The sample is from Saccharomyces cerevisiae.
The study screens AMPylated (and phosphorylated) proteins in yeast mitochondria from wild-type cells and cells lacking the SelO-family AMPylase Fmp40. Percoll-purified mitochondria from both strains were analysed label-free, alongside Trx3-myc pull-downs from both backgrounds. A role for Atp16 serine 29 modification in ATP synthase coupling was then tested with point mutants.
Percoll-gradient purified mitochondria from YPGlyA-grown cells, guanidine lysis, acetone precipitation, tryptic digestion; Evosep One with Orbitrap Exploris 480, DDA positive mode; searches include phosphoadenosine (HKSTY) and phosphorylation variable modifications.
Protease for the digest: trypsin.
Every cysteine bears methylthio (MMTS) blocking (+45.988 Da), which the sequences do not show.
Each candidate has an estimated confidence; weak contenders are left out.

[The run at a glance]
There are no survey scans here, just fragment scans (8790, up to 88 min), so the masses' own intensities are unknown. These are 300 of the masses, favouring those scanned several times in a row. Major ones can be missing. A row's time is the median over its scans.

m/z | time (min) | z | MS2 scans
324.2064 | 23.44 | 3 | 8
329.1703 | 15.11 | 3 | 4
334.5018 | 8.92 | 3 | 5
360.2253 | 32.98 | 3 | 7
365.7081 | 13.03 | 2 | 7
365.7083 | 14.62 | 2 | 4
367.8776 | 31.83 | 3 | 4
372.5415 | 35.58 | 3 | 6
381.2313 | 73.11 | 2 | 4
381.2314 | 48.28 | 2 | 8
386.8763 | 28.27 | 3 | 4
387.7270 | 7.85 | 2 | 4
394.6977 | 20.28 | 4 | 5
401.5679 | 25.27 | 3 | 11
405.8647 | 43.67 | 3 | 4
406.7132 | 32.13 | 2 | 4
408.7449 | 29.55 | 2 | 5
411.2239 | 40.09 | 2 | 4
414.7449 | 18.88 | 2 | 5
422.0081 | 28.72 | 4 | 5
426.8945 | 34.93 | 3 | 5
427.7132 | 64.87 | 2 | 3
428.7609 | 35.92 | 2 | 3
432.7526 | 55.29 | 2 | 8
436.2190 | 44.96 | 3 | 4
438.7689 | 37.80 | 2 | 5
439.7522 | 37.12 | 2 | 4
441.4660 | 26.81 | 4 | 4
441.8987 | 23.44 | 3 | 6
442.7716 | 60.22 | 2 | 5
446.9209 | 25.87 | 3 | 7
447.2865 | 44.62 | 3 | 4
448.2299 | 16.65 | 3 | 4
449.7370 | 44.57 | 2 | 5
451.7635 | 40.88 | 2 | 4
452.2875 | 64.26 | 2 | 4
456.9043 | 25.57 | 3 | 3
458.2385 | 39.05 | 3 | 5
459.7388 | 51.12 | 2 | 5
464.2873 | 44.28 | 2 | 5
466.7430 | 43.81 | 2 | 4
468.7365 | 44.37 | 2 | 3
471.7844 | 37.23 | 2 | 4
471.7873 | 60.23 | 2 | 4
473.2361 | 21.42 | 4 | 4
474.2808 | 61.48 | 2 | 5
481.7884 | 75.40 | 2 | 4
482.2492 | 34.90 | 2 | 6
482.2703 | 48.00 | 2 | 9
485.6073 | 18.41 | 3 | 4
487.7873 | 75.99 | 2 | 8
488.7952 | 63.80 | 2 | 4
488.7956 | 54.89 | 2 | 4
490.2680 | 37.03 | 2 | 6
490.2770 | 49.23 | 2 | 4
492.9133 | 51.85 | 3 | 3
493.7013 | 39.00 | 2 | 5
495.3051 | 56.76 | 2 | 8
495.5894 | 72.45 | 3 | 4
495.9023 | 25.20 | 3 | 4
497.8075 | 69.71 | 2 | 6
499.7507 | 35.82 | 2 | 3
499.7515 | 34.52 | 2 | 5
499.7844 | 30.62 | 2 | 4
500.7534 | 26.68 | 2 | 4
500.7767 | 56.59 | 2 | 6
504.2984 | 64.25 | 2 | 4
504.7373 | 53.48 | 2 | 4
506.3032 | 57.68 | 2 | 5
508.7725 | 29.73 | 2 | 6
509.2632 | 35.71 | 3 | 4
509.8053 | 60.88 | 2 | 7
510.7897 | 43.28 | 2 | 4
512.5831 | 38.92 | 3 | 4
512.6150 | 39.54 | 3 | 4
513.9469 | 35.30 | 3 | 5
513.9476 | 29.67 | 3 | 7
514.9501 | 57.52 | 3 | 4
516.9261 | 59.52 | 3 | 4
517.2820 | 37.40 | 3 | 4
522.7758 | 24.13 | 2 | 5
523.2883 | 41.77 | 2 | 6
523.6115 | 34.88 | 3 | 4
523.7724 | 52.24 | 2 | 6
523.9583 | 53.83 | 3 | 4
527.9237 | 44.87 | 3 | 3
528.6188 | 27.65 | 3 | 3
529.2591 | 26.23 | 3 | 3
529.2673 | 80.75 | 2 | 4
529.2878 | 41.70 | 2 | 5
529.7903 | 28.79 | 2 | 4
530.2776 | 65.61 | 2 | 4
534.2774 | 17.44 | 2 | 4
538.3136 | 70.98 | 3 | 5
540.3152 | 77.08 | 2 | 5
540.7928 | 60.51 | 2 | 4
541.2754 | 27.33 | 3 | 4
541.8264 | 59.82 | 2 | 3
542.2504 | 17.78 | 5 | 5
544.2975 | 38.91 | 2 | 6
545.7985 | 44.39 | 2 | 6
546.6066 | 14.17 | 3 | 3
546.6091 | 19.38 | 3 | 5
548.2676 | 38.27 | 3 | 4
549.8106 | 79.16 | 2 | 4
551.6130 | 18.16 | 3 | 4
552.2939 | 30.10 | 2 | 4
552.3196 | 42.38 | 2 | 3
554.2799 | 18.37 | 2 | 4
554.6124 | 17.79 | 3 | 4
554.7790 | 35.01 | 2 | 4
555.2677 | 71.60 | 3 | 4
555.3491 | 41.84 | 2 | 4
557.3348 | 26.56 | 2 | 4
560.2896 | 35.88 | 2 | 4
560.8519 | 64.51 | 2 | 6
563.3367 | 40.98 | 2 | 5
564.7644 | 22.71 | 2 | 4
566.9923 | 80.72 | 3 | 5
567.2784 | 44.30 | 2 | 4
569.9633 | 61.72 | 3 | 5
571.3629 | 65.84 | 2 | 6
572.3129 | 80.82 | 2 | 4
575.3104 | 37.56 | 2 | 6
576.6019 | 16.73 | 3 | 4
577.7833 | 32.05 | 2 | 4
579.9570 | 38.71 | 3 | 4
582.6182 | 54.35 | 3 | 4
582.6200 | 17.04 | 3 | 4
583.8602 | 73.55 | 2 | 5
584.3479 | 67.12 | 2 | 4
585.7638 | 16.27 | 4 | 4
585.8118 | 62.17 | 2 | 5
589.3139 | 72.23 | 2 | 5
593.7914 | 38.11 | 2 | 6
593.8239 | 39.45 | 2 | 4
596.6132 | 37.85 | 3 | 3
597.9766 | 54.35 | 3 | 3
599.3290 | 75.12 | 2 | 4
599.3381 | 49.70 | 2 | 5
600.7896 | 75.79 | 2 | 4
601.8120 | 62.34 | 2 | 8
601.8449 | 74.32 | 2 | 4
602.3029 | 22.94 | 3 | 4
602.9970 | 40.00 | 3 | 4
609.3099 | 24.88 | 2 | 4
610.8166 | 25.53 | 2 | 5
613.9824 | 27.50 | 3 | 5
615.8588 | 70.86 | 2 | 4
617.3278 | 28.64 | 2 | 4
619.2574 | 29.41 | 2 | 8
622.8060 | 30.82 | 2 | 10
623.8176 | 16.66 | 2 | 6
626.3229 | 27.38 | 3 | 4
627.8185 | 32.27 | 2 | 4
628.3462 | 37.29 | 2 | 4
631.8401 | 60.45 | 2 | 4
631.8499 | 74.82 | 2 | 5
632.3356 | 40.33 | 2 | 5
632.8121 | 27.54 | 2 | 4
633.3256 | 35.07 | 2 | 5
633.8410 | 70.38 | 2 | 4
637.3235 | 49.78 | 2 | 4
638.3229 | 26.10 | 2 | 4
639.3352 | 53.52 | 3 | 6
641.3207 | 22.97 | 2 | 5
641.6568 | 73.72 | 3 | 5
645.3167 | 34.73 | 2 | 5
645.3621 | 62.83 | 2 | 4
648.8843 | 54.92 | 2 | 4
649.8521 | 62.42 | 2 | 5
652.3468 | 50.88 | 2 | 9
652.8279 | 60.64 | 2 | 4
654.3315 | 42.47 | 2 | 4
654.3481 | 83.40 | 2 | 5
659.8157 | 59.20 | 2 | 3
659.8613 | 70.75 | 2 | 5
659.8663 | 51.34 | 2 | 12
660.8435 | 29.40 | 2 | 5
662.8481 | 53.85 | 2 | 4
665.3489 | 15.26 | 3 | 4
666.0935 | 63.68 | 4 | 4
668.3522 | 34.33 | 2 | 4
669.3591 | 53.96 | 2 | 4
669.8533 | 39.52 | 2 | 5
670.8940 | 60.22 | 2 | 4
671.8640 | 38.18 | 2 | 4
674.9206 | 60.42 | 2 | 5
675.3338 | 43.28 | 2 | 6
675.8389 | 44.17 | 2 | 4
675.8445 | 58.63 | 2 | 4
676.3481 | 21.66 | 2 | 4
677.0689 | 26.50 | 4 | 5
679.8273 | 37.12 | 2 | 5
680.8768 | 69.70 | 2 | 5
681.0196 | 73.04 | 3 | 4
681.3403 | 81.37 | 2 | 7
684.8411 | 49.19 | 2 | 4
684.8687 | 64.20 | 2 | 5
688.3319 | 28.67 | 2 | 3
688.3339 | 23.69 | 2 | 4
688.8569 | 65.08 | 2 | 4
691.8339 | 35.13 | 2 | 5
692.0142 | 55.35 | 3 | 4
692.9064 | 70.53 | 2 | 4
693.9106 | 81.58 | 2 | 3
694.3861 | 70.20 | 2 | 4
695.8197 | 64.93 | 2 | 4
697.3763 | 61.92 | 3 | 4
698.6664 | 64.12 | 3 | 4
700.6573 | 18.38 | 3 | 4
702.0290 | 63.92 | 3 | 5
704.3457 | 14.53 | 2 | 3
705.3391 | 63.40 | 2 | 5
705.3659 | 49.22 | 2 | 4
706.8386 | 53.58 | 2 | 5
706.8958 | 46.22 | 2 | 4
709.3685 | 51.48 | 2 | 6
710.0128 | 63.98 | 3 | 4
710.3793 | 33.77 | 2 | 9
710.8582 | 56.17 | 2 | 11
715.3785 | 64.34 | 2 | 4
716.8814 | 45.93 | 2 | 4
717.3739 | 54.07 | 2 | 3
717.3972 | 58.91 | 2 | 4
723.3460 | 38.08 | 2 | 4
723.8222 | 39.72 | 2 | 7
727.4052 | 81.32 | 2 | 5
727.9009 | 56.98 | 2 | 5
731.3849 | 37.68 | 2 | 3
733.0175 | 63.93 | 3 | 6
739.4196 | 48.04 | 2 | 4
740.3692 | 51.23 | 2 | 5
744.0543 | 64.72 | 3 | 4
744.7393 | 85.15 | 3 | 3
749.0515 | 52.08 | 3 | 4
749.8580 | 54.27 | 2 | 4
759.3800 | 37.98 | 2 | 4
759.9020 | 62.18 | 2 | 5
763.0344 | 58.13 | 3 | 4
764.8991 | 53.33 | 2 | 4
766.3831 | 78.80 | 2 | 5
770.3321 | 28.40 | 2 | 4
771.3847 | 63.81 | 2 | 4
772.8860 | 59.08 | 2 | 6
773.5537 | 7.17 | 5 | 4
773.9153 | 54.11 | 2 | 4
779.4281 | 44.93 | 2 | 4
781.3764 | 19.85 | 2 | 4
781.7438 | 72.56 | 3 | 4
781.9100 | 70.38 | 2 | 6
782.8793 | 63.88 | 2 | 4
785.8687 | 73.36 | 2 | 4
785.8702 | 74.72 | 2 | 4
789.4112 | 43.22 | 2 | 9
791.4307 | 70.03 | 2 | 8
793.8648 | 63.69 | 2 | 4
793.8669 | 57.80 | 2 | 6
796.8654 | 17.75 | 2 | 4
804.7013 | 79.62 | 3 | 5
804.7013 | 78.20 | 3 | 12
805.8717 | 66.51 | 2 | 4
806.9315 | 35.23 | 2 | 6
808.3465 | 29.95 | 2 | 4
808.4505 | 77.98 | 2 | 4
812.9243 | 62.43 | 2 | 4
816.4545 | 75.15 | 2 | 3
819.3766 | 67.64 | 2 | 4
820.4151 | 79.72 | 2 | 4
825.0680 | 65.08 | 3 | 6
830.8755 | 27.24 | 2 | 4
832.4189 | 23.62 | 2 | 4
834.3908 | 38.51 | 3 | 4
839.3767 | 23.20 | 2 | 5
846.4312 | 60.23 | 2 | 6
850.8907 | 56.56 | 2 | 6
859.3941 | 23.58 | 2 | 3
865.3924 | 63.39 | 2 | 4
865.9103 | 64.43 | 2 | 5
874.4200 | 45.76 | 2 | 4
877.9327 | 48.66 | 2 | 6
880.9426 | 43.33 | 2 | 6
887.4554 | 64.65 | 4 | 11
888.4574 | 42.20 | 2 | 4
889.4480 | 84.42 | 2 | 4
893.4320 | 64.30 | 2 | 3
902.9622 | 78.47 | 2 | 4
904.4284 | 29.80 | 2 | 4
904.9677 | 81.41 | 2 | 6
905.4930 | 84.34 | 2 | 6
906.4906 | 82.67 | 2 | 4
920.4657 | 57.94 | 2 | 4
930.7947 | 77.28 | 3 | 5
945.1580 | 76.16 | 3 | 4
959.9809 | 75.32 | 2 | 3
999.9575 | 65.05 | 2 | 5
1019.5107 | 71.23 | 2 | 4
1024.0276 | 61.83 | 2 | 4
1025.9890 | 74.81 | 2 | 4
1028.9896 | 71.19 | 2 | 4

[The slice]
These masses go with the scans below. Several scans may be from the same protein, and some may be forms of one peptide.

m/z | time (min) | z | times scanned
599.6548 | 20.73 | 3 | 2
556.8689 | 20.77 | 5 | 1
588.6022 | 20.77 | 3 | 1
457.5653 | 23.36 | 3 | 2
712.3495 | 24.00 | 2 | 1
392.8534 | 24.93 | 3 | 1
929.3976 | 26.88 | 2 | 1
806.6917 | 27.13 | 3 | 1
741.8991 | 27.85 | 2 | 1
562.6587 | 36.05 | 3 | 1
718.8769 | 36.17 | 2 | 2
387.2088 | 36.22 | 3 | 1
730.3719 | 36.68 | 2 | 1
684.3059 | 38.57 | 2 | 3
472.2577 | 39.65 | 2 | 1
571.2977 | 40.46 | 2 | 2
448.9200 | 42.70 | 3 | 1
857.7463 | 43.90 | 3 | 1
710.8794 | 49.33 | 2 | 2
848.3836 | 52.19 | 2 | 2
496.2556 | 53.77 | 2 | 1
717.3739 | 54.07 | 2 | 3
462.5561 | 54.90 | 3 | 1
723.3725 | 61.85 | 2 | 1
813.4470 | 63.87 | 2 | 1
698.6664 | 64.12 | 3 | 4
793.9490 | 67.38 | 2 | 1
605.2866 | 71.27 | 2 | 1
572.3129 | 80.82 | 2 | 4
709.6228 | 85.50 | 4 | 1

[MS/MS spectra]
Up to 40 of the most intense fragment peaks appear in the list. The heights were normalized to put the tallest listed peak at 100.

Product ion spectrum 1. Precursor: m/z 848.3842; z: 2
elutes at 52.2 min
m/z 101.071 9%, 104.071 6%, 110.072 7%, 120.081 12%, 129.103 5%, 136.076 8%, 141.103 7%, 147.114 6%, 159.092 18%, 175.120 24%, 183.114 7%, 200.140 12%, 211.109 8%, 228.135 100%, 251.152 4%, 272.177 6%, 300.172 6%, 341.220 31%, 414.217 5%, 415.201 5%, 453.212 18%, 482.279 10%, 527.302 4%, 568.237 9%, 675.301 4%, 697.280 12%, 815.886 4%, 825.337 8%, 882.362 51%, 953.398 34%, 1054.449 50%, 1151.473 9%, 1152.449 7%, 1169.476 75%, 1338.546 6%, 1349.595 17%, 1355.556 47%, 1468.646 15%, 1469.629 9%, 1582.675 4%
Peaks accounted for: immonium Q (101.071), immonium Y (136.076), immonium W (159.092), y1 (175.120), a2 (200.140), b2-NH3 (211.109), b2 (228.135), int LW-CO (272.177), int LW (300.172), b3 (341.220), int NLW (414.217), int LWD (415.201), y3 (453.212), b4 (527.302), y4 (568.237), y5 (697.280), y6 (825.337), y7 (882.362), y8 (953.398), y9 (1054.449), y10-H2O (1151.473), y10-NH3 (1152.449), y10 (1169.476), y11 (1355.556), y12 (1468.646), y13 (1582.675)
Possible sequences:
  INLWDTAGQEDYDR 99%
Source protein: GTP-binding protein RHO5 (RHO5, P53879)

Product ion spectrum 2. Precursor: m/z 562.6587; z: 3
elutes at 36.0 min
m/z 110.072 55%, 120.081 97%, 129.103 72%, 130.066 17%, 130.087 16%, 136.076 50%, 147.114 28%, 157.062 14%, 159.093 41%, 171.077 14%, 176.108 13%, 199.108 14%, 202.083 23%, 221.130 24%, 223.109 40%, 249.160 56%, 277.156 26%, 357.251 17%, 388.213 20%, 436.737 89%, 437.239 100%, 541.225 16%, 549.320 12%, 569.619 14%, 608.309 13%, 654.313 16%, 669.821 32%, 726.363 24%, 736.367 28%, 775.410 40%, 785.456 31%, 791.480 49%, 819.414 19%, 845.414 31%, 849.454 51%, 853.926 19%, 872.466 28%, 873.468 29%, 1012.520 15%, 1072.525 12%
Peaks accounted for: immonium H (110.072), y1-H2O (129.103), y1-NH3 (130.087), y1 (147.114), a2 (199.108), y3 (357.251), b5 (541.225), b6 (654.313), y7 (791.480)
Possible sequences:
  PEGQEIIKPLSHPIK 85%
Source protein: Dihydroxy-acid dehydratase, mitochondrial (ILV3, P39522)

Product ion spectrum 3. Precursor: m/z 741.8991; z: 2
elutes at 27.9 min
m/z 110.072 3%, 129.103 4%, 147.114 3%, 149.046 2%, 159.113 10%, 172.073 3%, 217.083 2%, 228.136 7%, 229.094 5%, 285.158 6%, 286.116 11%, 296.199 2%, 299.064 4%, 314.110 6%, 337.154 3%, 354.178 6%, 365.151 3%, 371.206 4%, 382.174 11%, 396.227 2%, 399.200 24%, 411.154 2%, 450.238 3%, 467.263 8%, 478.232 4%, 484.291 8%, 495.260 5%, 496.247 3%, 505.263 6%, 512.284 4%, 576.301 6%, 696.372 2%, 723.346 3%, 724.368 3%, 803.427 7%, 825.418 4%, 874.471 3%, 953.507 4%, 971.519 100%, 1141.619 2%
Peaks accounted for: y1-H2O (129.103), y1 (147.114), b2 (228.136), y10 (1141.619)
Possible sequences:
  QVNIDQPIENKGK 90%
Source protein: Uncharacterized protein YMR124W (YMR124W, P39523)

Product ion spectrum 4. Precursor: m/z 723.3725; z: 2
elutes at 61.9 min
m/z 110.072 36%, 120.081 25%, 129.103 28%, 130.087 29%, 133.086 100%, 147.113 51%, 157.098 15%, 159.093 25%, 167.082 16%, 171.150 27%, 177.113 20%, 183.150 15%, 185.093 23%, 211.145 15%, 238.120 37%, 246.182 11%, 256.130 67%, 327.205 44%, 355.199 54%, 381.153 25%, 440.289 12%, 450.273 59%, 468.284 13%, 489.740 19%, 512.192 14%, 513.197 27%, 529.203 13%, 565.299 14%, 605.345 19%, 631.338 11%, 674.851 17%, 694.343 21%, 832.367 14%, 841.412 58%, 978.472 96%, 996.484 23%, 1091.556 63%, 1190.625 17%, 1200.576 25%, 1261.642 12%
Peaks accounted for: immonium H (110.072), immonium F (120.081), y1-H2O (129.103), y1-NH3 (130.087), y1 (147.113), a2 (157.098), b2-H2O (167.082), b2 (185.093), b3-H2O (238.120), y2 (246.182), b3 (256.130), a4 (327.205), b4 (355.199), a5 (440.289), y4 (450.273), b5 (468.284), y8++ (489.740), int HFED (529.203), y5 (565.299), b6 (605.345), y11++ (631.338), y12++ (674.851), y6 (694.343), y7 (841.412), y8 (978.472), b9 (996.484), y9 (1091.556), y10 (1190.625), b11 (1200.576)
Possible sequences:
  PSAVLHFEDFGVK 99%
Source protein: NAD-dependent malic enzyme, mitochondrial (MAE1, P36013)

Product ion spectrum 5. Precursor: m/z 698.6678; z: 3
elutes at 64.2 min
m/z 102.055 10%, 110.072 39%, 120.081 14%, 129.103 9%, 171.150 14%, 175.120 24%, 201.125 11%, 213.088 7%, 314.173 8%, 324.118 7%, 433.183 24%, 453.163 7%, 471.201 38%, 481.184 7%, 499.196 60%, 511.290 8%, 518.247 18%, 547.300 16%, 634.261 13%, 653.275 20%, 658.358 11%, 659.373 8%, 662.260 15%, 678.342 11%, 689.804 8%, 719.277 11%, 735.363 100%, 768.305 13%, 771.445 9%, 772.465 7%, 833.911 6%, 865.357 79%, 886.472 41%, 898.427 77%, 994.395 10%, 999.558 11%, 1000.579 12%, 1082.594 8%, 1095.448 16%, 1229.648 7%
Peaks accounted for: immonium E (102.055), immonium F (120.081), y1 (175.120), y2 (324.118), y7++ (433.183), y3 (453.163), b5 (511.290), y5 (653.275), b6 (658.358), y6 (768.305), b7 (771.445), y7 (865.357), b8 (886.472), y8 (994.395), b9 (999.558), b10-H2O (1082.594), y9 (1095.448), b11 (1229.648)
Possible sequences:
  KPEGVFLDITEPDSIECR 99%
Source protein: NAD-dependent malic enzyme, mitochondrial (MAE1, P36013)

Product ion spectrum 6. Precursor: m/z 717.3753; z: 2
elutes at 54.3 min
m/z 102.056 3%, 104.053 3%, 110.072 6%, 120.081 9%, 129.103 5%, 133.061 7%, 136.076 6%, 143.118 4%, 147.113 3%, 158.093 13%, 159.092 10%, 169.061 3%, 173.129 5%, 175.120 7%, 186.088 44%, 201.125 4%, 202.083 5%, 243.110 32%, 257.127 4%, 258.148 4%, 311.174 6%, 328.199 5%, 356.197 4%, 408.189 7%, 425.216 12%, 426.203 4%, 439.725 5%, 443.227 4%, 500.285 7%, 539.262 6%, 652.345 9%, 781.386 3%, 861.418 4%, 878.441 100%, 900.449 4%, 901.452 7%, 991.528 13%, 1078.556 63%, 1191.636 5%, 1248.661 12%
Peaks accounted for: immonium E (102.056), immonium Y (136.076), a2 (158.093), b2-NH3 (169.061), int IS-CO (173.129), y1 (175.120), b2 (186.088), int IS (201.125), int SN (202.083), b3 (243.110), int GIS (258.148), a4 (328.199), b4 (356.197), b5-H2O (425.216), b5-NH3 (426.203), y7++ (439.725), b5 (443.227), y4 (539.262), y5 (652.345), y6 (781.386), y7-NH3 (861.418), y7 (878.441), y8 (991.528), y9 (1078.556), y10 (1191.636), y11 (1248.661)
Possible sequences:
  NAGISLPEISNYR 99%
Source protein: Calcium-transporting ATPase 2 (PMC1, P38929)

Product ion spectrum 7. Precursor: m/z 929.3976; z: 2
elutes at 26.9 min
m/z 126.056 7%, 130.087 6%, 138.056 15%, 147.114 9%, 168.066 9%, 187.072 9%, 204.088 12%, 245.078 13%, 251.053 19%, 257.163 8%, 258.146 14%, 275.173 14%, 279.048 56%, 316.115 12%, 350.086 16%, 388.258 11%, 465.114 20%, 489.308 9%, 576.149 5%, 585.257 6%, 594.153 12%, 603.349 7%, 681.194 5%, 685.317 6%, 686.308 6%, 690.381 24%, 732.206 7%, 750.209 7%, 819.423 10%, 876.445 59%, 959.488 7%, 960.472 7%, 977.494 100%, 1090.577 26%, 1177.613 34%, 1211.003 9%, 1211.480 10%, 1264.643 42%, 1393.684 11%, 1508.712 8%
Peaks accounted for: y1-NH3 (130.087), y1 (147.114), int AD (187.072), int DE (245.078), a2 (251.053), y2-H2O (257.163), y2-NH3 (258.146), y2 (275.173), b2 (279.048), int EAD (316.115), b3 (350.086), y3 (388.258), b4 (465.114), y4 (489.308), b5-H2O (576.149), b5 (594.153), y5 (603.349), b6 (681.194), y6 (690.381), b7-H2O (750.209), y7 (819.423), y8 (876.445), y9-H2O (959.488), y9-NH3 (960.472), y9 (977.494), y10 (1090.577), y11 (1177.613), y12 (1264.643), y13 (1393.684), y14 (1508.712)
Possible sequences:
  CEADESSITGESNTIQK 99%
Source protein: Calcium-transporting ATPase 2 (PMC1, P38929)

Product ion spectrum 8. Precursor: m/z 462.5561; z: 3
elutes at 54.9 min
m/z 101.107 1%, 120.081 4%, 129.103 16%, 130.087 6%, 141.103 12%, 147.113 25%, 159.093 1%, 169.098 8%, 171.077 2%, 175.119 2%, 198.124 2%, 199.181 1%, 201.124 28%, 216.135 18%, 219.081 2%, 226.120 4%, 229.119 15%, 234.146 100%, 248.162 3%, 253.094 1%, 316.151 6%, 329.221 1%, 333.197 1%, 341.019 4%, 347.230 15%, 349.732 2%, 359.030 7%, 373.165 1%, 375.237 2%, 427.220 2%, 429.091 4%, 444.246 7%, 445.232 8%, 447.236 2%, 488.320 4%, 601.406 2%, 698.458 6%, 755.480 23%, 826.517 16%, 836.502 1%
Peaks accounted for: immonium K (101.107), y1-H2O (129.103), y1-NH3 (130.087), y1 (147.113), immonium W (159.093), a2 (219.081), y2 (333.197), y7++ (444.246), y3 (447.236)
Possible sequences:
  DMDHLDVINWK 90%
Source protein: Triacylglycerol lipase 2 (TGL2, P54857)

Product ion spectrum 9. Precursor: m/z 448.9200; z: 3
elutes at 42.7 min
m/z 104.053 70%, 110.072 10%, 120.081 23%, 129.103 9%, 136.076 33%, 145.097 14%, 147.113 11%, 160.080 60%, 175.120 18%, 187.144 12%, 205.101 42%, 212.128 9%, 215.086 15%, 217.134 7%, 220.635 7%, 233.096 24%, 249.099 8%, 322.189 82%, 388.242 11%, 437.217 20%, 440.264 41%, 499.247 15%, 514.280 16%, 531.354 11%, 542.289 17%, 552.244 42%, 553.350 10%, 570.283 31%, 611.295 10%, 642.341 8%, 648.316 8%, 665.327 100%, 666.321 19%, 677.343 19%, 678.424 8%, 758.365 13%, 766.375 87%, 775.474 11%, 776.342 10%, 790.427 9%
Peaks accounted for: immonium M (104.053), immonium F (120.081), y1-H2O (129.103), y1 (147.113), y3++ (187.144), y7++ (388.242), b4 (499.247), y5 (531.354), a5 (542.289), b5 (570.283), y6 (678.424), y7 (775.474)
Possible sequences:
  NRPMAPFGTIIK 99%
Source protein: Pore and endoplasmic reticulum protein of 33 kDa (PER33, Q12144)

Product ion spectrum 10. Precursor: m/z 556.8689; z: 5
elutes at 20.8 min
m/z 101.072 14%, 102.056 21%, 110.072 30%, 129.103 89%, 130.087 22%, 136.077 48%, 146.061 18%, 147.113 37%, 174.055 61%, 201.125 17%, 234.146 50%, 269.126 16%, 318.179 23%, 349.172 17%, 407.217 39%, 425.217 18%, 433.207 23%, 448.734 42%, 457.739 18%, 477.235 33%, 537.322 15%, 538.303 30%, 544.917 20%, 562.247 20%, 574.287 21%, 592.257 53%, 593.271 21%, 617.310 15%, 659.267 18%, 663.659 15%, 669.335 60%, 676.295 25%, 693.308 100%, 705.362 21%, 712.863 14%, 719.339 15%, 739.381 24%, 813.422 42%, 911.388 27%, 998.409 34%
Peaks accounted for: immonium E (102.056), immonium H (110.072), y1-H2O (129.103), y1-NH3 (130.087), y1 (147.113), y3 (318.179), y4 (433.207), y5 (562.247), b15+++ (574.287), y6-NH3 (659.267), y18+++ (663.659), b18+++ (669.335), y6 (676.295), b6 (705.362)
Possible sequences:
  KFNSIDSHNHSKPLDIGDVNEDGNK 90%
Source protein: Calcium-transporting ATPase 2 (PMC1, P38929)

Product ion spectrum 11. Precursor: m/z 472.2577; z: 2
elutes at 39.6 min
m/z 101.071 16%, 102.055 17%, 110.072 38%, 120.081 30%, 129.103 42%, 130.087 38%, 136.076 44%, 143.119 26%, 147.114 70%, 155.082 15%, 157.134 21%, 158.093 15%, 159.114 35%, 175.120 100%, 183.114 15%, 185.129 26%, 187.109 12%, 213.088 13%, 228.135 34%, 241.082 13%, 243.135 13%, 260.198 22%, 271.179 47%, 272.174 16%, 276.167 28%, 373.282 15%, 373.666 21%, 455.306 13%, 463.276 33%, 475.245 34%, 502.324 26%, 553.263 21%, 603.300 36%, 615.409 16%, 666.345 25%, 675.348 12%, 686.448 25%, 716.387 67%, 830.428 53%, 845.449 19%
Peaks accounted for: immonium Q (101.071), y1-NH3 (158.093), y1 (175.120), b2 (228.135), y3 (475.245), y4 (603.300), y5 (716.387), y6 (830.428)
Possible sequences:
  INLQWNR 99%
Source protein: Exocyst complex component SEC8 (SEC8, P32855)

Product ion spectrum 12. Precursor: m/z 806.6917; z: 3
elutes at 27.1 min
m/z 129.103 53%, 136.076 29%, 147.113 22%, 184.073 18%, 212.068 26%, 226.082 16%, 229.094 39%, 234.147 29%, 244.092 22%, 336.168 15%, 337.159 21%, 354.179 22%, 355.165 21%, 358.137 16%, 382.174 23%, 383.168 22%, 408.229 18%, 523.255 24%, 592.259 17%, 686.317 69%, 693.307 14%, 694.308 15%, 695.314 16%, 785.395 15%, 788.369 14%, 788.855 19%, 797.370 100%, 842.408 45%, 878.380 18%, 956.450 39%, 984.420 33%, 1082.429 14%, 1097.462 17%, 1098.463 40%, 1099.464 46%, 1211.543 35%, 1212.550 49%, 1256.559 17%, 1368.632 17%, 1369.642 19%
Peaks accounted for: y1-H2O (129.103), immonium Y (136.076), y1 (147.113), b2-NH3 (212.068), b2 (229.094), b3 (358.137), y3 (408.229), y4 (523.255), y5 (686.317), y7 (842.408), y8 (956.450), y11 (1256.559)
Possible sequences:
  NNENNKPSYTGNENGVYDNFK 99%
Source protein: Calcium-transporting ATPase 2 (PMC1, P38929)

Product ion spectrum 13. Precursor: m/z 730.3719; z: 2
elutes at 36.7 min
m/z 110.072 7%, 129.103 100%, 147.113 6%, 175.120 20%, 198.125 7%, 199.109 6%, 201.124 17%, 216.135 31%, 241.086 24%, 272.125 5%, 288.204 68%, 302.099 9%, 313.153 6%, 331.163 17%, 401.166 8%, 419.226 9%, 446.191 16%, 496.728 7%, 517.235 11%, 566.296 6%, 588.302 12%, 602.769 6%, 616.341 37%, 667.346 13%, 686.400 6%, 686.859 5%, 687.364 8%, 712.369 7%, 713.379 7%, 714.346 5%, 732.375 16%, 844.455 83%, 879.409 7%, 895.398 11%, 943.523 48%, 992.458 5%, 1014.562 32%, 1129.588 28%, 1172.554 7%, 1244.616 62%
Peaks accounted for: y1 (175.120), b2-H2O (198.125), b2-NH3 (199.109), b2 (216.135), y2 (288.204), int DDA (302.099), b3-H2O (313.153), b3 (331.163), int DDAV (401.166), b4 (446.191), y5 (616.341), y12++ (686.859), y12++ isotope (687.364), y6-NH3 (714.346), y7 (844.455), y8 (943.523), y9 (1014.562), y10 (1129.588), b11 (1172.554), y11 (1244.616)
Possible sequences:
  SKDDAVIDVNDLR 99%
Source protein: Signal peptidase complex subunit 3 (SPC3, Q12133)

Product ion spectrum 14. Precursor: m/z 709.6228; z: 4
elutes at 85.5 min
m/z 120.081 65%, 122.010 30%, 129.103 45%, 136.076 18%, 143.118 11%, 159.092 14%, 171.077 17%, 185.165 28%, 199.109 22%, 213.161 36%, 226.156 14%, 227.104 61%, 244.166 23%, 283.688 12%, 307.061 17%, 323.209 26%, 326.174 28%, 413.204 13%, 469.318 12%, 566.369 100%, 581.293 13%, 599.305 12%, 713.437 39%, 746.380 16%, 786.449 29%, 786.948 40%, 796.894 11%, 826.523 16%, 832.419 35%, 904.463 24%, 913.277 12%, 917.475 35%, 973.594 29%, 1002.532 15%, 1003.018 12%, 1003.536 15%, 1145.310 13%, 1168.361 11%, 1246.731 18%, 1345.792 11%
Peaks accounted for: y1-H2O (129.103), immonium Y (136.076), a2 (185.165), b2 (213.161), y14++ (796.894), y15++ (832.419), y17++ (917.475), y19++ (1002.532)
Possible sequences:
  VLIYGAGSAGLGIADQIVNHMVTHGVDK 60%
Source protein: NAD-dependent malic enzyme, mitochondrial (MAE1, P36013), if the peptide is right

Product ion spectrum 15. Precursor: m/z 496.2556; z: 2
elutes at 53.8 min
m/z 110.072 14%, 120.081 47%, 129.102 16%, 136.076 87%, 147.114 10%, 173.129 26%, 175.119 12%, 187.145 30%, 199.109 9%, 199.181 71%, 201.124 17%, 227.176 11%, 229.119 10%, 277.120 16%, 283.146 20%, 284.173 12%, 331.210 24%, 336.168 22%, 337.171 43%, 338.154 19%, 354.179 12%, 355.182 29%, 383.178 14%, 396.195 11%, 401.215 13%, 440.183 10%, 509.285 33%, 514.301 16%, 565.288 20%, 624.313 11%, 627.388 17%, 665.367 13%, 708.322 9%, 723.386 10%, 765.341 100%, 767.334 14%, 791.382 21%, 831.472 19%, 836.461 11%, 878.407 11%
Peaks accounted for: no assignments
Possible sequences: unidentified

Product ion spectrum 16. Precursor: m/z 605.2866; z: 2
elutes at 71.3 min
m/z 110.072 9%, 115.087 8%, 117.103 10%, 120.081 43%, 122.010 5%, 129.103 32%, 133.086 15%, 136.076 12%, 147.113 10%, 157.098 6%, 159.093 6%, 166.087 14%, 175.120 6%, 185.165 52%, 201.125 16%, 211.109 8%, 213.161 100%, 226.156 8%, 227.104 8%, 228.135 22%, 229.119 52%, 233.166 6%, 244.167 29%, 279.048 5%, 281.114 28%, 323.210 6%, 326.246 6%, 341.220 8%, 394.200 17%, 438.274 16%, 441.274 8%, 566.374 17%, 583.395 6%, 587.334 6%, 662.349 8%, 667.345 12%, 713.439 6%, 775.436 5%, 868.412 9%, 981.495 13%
Peaks accounted for: immonium F (120.081), a2 (129.103), y1 (147.113), b2 (157.098), y2-H2O (226.156), y2 (244.167), y6 (662.349), y7 (775.436)
Possible sequences:
  GVCEIFGVDPK 99%
Source protein: Serine palmitoyltransferase 2 (LCB2, P40970)

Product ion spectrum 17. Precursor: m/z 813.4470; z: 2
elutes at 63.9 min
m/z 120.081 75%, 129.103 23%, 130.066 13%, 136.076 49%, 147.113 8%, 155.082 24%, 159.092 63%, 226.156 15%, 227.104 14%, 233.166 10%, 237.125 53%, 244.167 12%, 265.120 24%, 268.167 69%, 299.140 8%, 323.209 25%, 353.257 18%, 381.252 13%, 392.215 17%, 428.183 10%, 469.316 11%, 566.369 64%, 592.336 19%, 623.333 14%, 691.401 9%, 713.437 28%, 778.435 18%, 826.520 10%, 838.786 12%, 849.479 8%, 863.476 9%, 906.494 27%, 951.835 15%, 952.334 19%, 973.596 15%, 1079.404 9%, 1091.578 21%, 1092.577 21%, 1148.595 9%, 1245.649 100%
Peaks accounted for: b2 (155.082), b3 (268.167), a4 (353.257), b4 (381.252), y12++ (623.333), y10 (1091.578), y10 isotope (1092.577), y11 (1148.595), y12 (1245.649)
Possible sequences:
  PGLLPGLDTITNTSAR 90%
Source protein: NAD-dependent malic enzyme, mitochondrial (MAE1, P36013)

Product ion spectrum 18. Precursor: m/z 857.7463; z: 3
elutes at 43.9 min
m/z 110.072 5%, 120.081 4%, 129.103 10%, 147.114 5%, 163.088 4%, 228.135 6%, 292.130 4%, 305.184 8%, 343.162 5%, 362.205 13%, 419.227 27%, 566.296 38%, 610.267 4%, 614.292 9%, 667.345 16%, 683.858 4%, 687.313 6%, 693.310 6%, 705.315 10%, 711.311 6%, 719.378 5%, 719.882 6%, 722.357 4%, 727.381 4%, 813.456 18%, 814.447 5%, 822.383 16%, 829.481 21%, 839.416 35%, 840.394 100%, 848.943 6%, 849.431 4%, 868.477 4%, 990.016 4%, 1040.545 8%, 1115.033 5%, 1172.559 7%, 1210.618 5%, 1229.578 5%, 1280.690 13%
Peaks accounted for: immonium H (110.072), y1-H2O (129.103), y1 (147.114), b2 (228.135), b3 (343.162), y5 (614.292), y6 (727.381), y15++ (868.477), y17++ (990.016), y18++ (1040.545), y19++ (1115.033), y20++ (1172.559), y21++ (1229.578), y11 (1280.690)
Possible sequences:
  LNDCTNEAQQKPLETLIHENSK 90%
Source protein: Small ribosomal subunit protein mS43 (MRP1, P10662)

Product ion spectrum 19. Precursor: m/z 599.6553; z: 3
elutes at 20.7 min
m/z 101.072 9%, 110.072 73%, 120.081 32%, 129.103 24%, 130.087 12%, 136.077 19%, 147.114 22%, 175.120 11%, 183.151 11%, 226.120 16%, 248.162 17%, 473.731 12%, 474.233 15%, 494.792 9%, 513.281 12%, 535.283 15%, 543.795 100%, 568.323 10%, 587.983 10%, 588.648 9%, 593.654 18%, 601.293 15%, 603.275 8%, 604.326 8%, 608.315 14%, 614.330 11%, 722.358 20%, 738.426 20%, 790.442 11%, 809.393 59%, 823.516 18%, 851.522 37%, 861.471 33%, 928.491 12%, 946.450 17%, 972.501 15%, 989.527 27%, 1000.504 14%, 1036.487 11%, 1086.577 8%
Peaks accounted for: immonium Q (101.072), immonium H (110.072), immonium F (120.081), y1 (175.120), y8++ (473.731), b9++ (494.792), b5 (568.323), p-H2O+++ (593.654), y5 (608.315), y6 (722.358), b7 (738.426), y7 (809.393), a8 (823.516), b8 (851.522), y8 (946.450)
Possible sequences:
  RPINSVALHSNFQASR 90%
Source protein: Vacuolar protein sorting-associated protein 41 (VPS41, P38959)

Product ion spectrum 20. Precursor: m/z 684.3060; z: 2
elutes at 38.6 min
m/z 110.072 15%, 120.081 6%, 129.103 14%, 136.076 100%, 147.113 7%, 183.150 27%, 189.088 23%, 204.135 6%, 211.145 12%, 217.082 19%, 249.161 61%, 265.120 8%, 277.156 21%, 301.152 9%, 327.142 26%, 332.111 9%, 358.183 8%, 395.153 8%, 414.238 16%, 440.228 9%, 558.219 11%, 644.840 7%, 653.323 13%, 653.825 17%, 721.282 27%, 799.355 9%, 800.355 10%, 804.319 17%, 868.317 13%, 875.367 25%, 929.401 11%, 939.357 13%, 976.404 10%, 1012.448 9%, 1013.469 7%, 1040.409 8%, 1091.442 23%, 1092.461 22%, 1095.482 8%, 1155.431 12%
Peaks accounted for: immonium H (110.072), immonium Y (136.076), a2 (249.161), b2 (277.156), y3 (327.142), y4 (440.228), y7 (799.355)
Possible sequences:
  YLYENNMLHGN 75%
Source protein: Dihydroxy-acid dehydratase, mitochondrial (ILV3, P39522), if the peptide is right

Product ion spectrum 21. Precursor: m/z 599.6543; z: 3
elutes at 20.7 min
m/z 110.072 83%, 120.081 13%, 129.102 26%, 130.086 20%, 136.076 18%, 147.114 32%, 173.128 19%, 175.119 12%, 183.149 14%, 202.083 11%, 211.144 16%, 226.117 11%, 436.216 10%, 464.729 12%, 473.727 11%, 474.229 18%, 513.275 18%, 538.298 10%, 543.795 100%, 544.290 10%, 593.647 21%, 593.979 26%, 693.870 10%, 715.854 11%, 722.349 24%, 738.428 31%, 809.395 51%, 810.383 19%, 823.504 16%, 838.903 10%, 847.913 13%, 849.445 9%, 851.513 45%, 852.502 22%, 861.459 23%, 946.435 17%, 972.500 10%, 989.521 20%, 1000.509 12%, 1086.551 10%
The same precursor as scan 19 and at about the same time. The peaks in common include that scan's b7, b8, y1, y6, y7, y8 and y8++.
Peaks accounted for: immonium H (110.072), immonium F (120.081), y1 (175.119), int PI-CO (183.149), int NS (202.083), int PI (211.144), y8-H2O++ (464.729), y8++ (473.727), b10++ (538.298), p-H2O+++ (593.647), p-NH3+++ (593.979), y13++ (715.854), y6 (722.349), b7 (738.428), y7 (809.395), b8 (851.513), y8 (946.435)
Possible sequences:
  RPINSVALHSNFQASR 90%
Source protein: Vacuolar protein sorting-associated protein 41 (VPS41, P38959)

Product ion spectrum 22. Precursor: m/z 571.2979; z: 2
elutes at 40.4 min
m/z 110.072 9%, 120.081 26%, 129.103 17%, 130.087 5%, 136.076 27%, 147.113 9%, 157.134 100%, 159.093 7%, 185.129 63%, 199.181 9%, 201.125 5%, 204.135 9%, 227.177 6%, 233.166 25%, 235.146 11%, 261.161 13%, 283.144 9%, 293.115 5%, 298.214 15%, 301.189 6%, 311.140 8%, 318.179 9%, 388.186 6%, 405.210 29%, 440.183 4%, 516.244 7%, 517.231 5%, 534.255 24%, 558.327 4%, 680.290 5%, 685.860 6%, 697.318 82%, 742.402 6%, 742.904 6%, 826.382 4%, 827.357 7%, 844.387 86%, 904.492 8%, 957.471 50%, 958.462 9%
Peaks accounted for: immonium F (120.081), y1-H2O (129.103), y1-NH3 (130.087), immonium Y (136.076), y1 (147.113), a2 (157.134), b2 (185.129), int II-CO (199.181), y2 (204.135), int II (227.177), int IF-CO (233.166), int IF (261.161), int FY-CO (283.144), int YE (293.115), b3 (298.214), int FY (311.140), y3 (318.179), y4-NH3 (388.186), y4 (405.210), int FYE (440.183), y5-H2O (516.244), y5-NH3 (517.231), y5 (534.255), y6-NH3 (680.290), y6 (697.318), y7-H2O (826.382), y7-NH3 (827.357), y7 (844.387), y8 (957.471)
Possible sequences:
  AIIFYESNGK 99%
Source protein: Alcohol dehydrogenase 2 (ADH2, P00331)

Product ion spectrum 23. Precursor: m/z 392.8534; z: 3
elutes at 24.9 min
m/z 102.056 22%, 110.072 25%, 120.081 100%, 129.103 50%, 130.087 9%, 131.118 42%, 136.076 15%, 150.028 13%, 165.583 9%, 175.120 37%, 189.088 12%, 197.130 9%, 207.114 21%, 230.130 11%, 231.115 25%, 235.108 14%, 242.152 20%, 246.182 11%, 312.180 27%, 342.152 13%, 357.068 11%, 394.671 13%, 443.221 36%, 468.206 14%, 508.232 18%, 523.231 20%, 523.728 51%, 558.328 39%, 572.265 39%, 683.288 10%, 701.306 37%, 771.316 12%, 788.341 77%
Peaks accounted for: immonium E (102.056), immonium H (110.072), immonium F (120.081), y1 (175.120), int FS-CO (207.114), int FS (235.108), b2 (242.152), y2 (312.180), y5-H2O++ (342.152), y6++ (394.671), y3 (443.221), y7++ (468.206), y8-H2O++ (523.231), y8-NH3++ (523.728), y4 (572.265), y5 (701.306), y6-NH3 (771.316), y6 (788.341)
Possible sequences:
  LQFSEEMHR 99%
Source protein: Exocyst complex component SEC8 (SEC8, P32855)

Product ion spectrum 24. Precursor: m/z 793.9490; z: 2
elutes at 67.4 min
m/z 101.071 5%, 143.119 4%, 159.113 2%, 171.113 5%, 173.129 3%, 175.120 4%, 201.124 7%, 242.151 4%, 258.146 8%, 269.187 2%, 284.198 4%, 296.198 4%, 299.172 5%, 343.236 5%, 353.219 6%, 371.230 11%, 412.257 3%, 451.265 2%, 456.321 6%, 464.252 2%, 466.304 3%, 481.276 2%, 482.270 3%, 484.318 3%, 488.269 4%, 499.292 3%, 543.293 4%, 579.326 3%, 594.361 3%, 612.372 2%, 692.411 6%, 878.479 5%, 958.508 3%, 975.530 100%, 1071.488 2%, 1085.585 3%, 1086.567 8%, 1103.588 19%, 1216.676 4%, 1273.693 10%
Peaks accounted for: immonium Q (101.071), int LG-CO (143.119), int LG (171.113), a2 (173.129), y1 (175.120), b2 (201.124), int LQ (242.151), int SLG (258.146), int LGL (284.198), b3-H2O (296.198), int GLQ (299.172), a4 (343.236), b4-H2O (353.219), b4 (371.230), int LGLQ (412.257), y3 (451.265), a5 (456.321), b5-H2O (466.304), b5 (484.318), y8++ (488.269), y9-H2O++ (543.293), y4 (579.326), b6-H2O (594.361), b6 (612.372), y5 (692.411), y7 (878.479), y8-NH3 (958.508), y8 (975.530), y9-H2O (1085.585), y9-NH3 (1086.567), y9 (1103.588), y10 (1216.676), y11 (1273.693)
Possible sequences:
  LSLGLQPGELQYLR 99%
Source protein: Calcium-transporting ATPase 2 (PMC1, P38929)

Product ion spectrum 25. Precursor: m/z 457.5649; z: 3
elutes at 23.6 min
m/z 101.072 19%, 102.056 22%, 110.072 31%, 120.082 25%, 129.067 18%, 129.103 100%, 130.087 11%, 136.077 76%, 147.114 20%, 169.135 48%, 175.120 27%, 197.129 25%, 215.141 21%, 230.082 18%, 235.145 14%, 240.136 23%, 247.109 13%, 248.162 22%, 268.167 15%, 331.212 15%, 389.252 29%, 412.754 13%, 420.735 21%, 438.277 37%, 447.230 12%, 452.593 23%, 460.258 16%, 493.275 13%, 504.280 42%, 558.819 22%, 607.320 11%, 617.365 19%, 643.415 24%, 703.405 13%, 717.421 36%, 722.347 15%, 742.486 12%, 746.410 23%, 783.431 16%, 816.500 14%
Peaks accounted for: no assignments
Possible sequences: not identified

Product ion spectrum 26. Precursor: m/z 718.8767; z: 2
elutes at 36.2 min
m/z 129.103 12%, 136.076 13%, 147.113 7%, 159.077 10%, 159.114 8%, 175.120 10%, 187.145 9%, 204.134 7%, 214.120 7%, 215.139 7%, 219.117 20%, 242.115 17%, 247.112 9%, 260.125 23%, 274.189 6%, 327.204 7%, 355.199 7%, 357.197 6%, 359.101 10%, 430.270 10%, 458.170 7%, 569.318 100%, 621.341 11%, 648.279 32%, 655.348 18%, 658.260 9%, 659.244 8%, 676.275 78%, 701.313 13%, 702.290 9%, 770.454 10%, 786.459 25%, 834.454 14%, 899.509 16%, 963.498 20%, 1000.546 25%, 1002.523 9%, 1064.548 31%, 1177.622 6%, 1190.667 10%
Peaks accounted for: b2 (159.077), y1 (175.120), b3-H2O (242.115), b3 (260.125), y2 (274.189), b4-H2O (355.199), y5 (621.341), y7-CH4SO (770.454), y7 (834.454), y8 (963.498), y9-CH4SO (1000.546), y9 (1064.548), y10 (1177.622)
Possible sequences:
  TGTLTENVM[Oxidation]TVVR 99%
Source protein: Calcium-transporting ATPase 2 (PMC1, P38929)

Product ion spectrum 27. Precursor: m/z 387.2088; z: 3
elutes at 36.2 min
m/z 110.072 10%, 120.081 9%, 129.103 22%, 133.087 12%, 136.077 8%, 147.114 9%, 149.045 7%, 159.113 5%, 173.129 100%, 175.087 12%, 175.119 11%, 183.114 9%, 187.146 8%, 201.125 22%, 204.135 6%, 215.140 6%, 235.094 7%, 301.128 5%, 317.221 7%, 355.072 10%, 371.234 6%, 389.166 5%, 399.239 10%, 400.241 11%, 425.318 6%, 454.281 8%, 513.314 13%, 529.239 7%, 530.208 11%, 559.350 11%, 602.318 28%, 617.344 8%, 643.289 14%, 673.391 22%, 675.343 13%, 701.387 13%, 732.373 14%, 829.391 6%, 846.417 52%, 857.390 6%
Peaks accounted for: immonium H (110.072), y1-H2O (129.103), immonium Y (136.077), y1 (147.114), y3++ (159.113), a2 (173.129), b2-H2O (183.114), b2 (201.125), y2 (204.135), y3 (317.221), y4 (454.281), y5 (617.344), y6 (732.373), y7-NH3 (829.391), y7 (846.417)
Possible sequences:
  LSINDYHLGK 99%
Source protein: Vacuolar protein sorting-associated protein 41 (VPS41, P38959)

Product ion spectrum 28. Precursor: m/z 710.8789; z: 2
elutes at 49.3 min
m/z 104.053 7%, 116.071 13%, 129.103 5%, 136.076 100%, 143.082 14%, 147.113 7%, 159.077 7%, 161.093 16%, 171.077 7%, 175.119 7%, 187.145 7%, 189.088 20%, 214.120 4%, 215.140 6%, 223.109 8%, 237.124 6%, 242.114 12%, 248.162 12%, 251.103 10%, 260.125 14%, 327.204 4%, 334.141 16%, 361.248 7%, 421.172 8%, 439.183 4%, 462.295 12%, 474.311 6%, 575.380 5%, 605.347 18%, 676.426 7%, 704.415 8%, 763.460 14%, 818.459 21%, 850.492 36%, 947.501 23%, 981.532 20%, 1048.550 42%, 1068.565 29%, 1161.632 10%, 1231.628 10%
Against scan 26, the neutral mass is about 16.00 Da lighter. Recurring here: that scan's b2, b3 and y1. Moved by the same mass: that scan's y5 to 605.347, y7 to 818.459, y8 to 947.501, y9 to 1048.550, y10 to 1161.632.
Peaks accounted for: immonium M (104.053), b2 (159.077), y1 (175.119), b3-H2O (242.114), b3 (260.125), y5 (605.347), y6 (704.415), y7 (818.459), y8 (947.501), y9 (1048.550), y10 (1161.632)
Possible sequences:
  TGTLTENVMTVVR 99%
Source protein: Calcium-transporting ATPase 2 (PMC1, P38929)

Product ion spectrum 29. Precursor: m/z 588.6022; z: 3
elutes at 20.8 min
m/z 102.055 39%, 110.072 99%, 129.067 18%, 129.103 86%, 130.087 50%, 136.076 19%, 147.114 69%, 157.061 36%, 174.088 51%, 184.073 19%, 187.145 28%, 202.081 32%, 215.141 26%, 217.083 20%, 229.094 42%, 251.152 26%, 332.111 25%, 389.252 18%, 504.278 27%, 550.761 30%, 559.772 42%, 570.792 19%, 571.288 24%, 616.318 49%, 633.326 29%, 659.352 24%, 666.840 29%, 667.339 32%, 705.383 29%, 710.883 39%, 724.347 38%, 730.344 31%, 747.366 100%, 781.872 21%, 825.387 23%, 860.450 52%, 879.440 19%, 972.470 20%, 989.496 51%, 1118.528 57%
Peaks accounted for: immonium E (102.055), y1-H2O (129.103), y1-NH3 (130.087), y1 (147.114), a2 (174.088), b2-H2O (184.073), int TL-CO (187.145), b2 (202.081), int TL (215.141), int DT (217.083), int DDT (332.111), y3 (389.252), y4 (504.278), y9-H2O++ (550.761), y9++ (559.772), y10++ (616.318), y5 (633.326), y11++ (666.840), y11++ isotope (667.339), y12++ (724.347), y6-NH3 (730.344), y6 (747.366), y13++ (781.872), y14++ (825.387), y7 (860.450), y8-NH3 (972.470), y8 (989.496), y9 (1118.528)
Possible sequences:
  NSDDTLEEINEDNKK 99%
Source protein: Calcium-transporting ATPase 2 (PMC1, P38929)

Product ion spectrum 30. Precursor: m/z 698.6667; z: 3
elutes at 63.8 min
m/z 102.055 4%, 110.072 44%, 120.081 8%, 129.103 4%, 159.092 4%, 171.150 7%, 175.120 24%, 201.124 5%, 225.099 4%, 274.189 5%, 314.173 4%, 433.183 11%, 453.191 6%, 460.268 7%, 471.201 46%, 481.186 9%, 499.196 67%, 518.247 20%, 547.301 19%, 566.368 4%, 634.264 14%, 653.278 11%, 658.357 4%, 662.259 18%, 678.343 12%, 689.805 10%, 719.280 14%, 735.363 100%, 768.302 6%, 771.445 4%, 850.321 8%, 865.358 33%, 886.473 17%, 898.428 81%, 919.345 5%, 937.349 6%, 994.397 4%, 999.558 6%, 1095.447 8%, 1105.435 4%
The same precursor as scan 5 and at about the same time. Recurring here: that scan's b9, y1, y5, y6, y7, y7++, y8 and y9.
Peaks accounted for: immonium E (102.055), immonium F (120.081), y1 (175.120), y7++ (433.183), y5 (653.278), b6 (658.357), y6 (768.302), b7 (771.445), y7 (865.358), b8 (886.473), y8 (994.397), b9 (999.558), y9 (1095.447)
Possible sequences:
  KPEGVFLDITEPDSIECR 99%
Source protein: NAD-dependent malic enzyme, mitochondrial (MAE1, P36013)

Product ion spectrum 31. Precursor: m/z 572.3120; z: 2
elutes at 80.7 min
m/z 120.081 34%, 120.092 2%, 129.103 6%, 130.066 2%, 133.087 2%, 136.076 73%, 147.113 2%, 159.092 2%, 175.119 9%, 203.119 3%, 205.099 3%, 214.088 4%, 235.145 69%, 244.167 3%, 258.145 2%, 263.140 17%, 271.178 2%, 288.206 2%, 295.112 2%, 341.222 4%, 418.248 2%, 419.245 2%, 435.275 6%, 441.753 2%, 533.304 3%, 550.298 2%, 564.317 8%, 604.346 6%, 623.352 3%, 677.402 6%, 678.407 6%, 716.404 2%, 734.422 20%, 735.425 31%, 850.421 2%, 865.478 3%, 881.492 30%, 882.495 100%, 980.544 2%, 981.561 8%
Peaks accounted for: immonium F (120.081), immonium Y (136.076), y1 (175.119), int FG (205.099), a2 (235.145), b2 (263.140), y2-NH3 (271.178), y2 (288.206), y3-NH3 (418.248), y3 (435.275), y4 (564.317), y5 (677.402), y6-H2O (716.404), y6 (734.422), y7 (881.492)
Possible sequences:
  YVFGLEFLR 99%
Source protein: Calcium-transporting ATPase 2 (PMC1, P38929)

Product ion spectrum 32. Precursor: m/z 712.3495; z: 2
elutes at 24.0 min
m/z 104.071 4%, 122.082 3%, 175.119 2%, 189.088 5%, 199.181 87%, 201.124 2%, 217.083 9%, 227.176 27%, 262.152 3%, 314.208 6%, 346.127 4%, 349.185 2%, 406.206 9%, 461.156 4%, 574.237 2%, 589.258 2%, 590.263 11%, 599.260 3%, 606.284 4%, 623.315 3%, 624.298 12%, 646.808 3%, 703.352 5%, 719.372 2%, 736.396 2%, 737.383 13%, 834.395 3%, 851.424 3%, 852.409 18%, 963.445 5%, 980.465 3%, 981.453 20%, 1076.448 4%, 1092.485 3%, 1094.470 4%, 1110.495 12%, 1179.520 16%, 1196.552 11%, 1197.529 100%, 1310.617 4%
Peaks accounted for: b2 (201.124), b3 (314.208), p-H2O++ (703.352), b6-H2O (719.372), b6 (737.383), y7 (834.395), b8-H2O (963.445), b8 (981.453), y9-H2O (1092.485), y9 (1110.495), y11 (1310.617)
Possible sequences:
  LSLEFFEDIPVD 90%
Source protein: MIOREX complex component 3 (MRX3, P38172)

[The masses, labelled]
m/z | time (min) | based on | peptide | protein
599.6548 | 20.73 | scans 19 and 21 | RPINSVALHSNFQASR | VPS41
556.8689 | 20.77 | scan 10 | KFNSIDSHNHSKPLDIGDVNEDGNK | PMC1
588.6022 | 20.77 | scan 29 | NSDDTLEEINEDNKK | PMC1
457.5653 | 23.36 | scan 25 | not assigned | -
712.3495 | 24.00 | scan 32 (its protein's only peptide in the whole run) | LSLEFFEDIPVD | MRX3 (rests on one peptide)
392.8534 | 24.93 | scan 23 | LQFSEEMHR | SEC8
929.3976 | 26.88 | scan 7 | CEADESSITGESNTIQK | PMC1
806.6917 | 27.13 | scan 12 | NNENNKPSYTGNENGVYDNFK | PMC1
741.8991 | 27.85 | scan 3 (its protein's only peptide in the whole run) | QVNIDQPIENKGK | YMR124W (rests on one peptide)
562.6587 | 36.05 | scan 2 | PEGQEIIKPLSHPIK | ILV3
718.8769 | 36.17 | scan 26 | TGTLTENVM[Oxidation]TVVR | PMC1
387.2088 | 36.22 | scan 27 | LSINDYHLGK | VPS41
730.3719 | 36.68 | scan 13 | SKDDAVIDVNDLR | SPC3
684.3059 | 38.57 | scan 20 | YLYENNMLHGN (uncertain) | ILV3, if the peptide is right
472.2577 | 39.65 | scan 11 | INLQWNR | SEC8
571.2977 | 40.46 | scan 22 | AIIFYESNGK | ADH2
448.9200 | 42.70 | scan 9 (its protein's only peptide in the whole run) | NRPMAPFGTIIK | PER33 (rests on one peptide)
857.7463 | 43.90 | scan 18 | LNDCTNEAQQKPLETLIHENSK | MRP1
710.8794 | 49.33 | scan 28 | TGTLTENVMTVVR | PMC1
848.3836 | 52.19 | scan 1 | INLWDTAGQEDYDR | RHO5
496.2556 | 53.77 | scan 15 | not assigned | -
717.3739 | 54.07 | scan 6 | NAGISLPEISNYR | PMC1
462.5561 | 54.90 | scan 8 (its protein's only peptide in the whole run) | DMDHLDVINWK | TGL2 (rests on one peptide)
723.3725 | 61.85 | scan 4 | PSAVLHFEDFGVK | MAE1
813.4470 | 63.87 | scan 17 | PGLLPGLDTITNTSAR | MAE1
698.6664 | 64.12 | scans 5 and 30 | KPEGVFLDITEPDSIECR | MAE1
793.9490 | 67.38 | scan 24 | LSLGLQPGELQYLR | PMC1
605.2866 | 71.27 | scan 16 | GVCEIFGVDPK | LCB2
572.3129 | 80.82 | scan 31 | YVFGLEFLR | PMC1
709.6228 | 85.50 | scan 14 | VLIYGAGSAGLGIADQIVNHMVTHGVDK (uncertain) | MAE1, if the peptide is right

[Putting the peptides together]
- Scans 4, 5, 17 and 30: 3 peptides of NAD-dependent malic enzyme, mitochondrial (MAE1, P36013). These scans cover residues 204-221, 323-335 and 584-599 of its 669 residues. Scan 14 may belong here too.
- Scans 6, 7, 10, 12, 24, 26, 28, 29 and 31: 8 peptides of Calcium-transporting ATPase 2 (PMC1, P38929). These scans cover residues 13-33, 71-83, 235-251, 263-287, 447-459, 584-597, 658-672 and 1139-1147 of its 1173 residues.
- Scans 11 and 23: 2 peptides of Exocyst complex component SEC8 (SEC8, P32855). These scans cover residues 42-48 and 997-1005 of its 1065 residues.
- Scans 19, 21 and 27: 2 peptides of Vacuolar protein sorting-associated protein 41 (VPS41, P38959). These scans cover residues 195-210 and 469-478 of its 992 residues.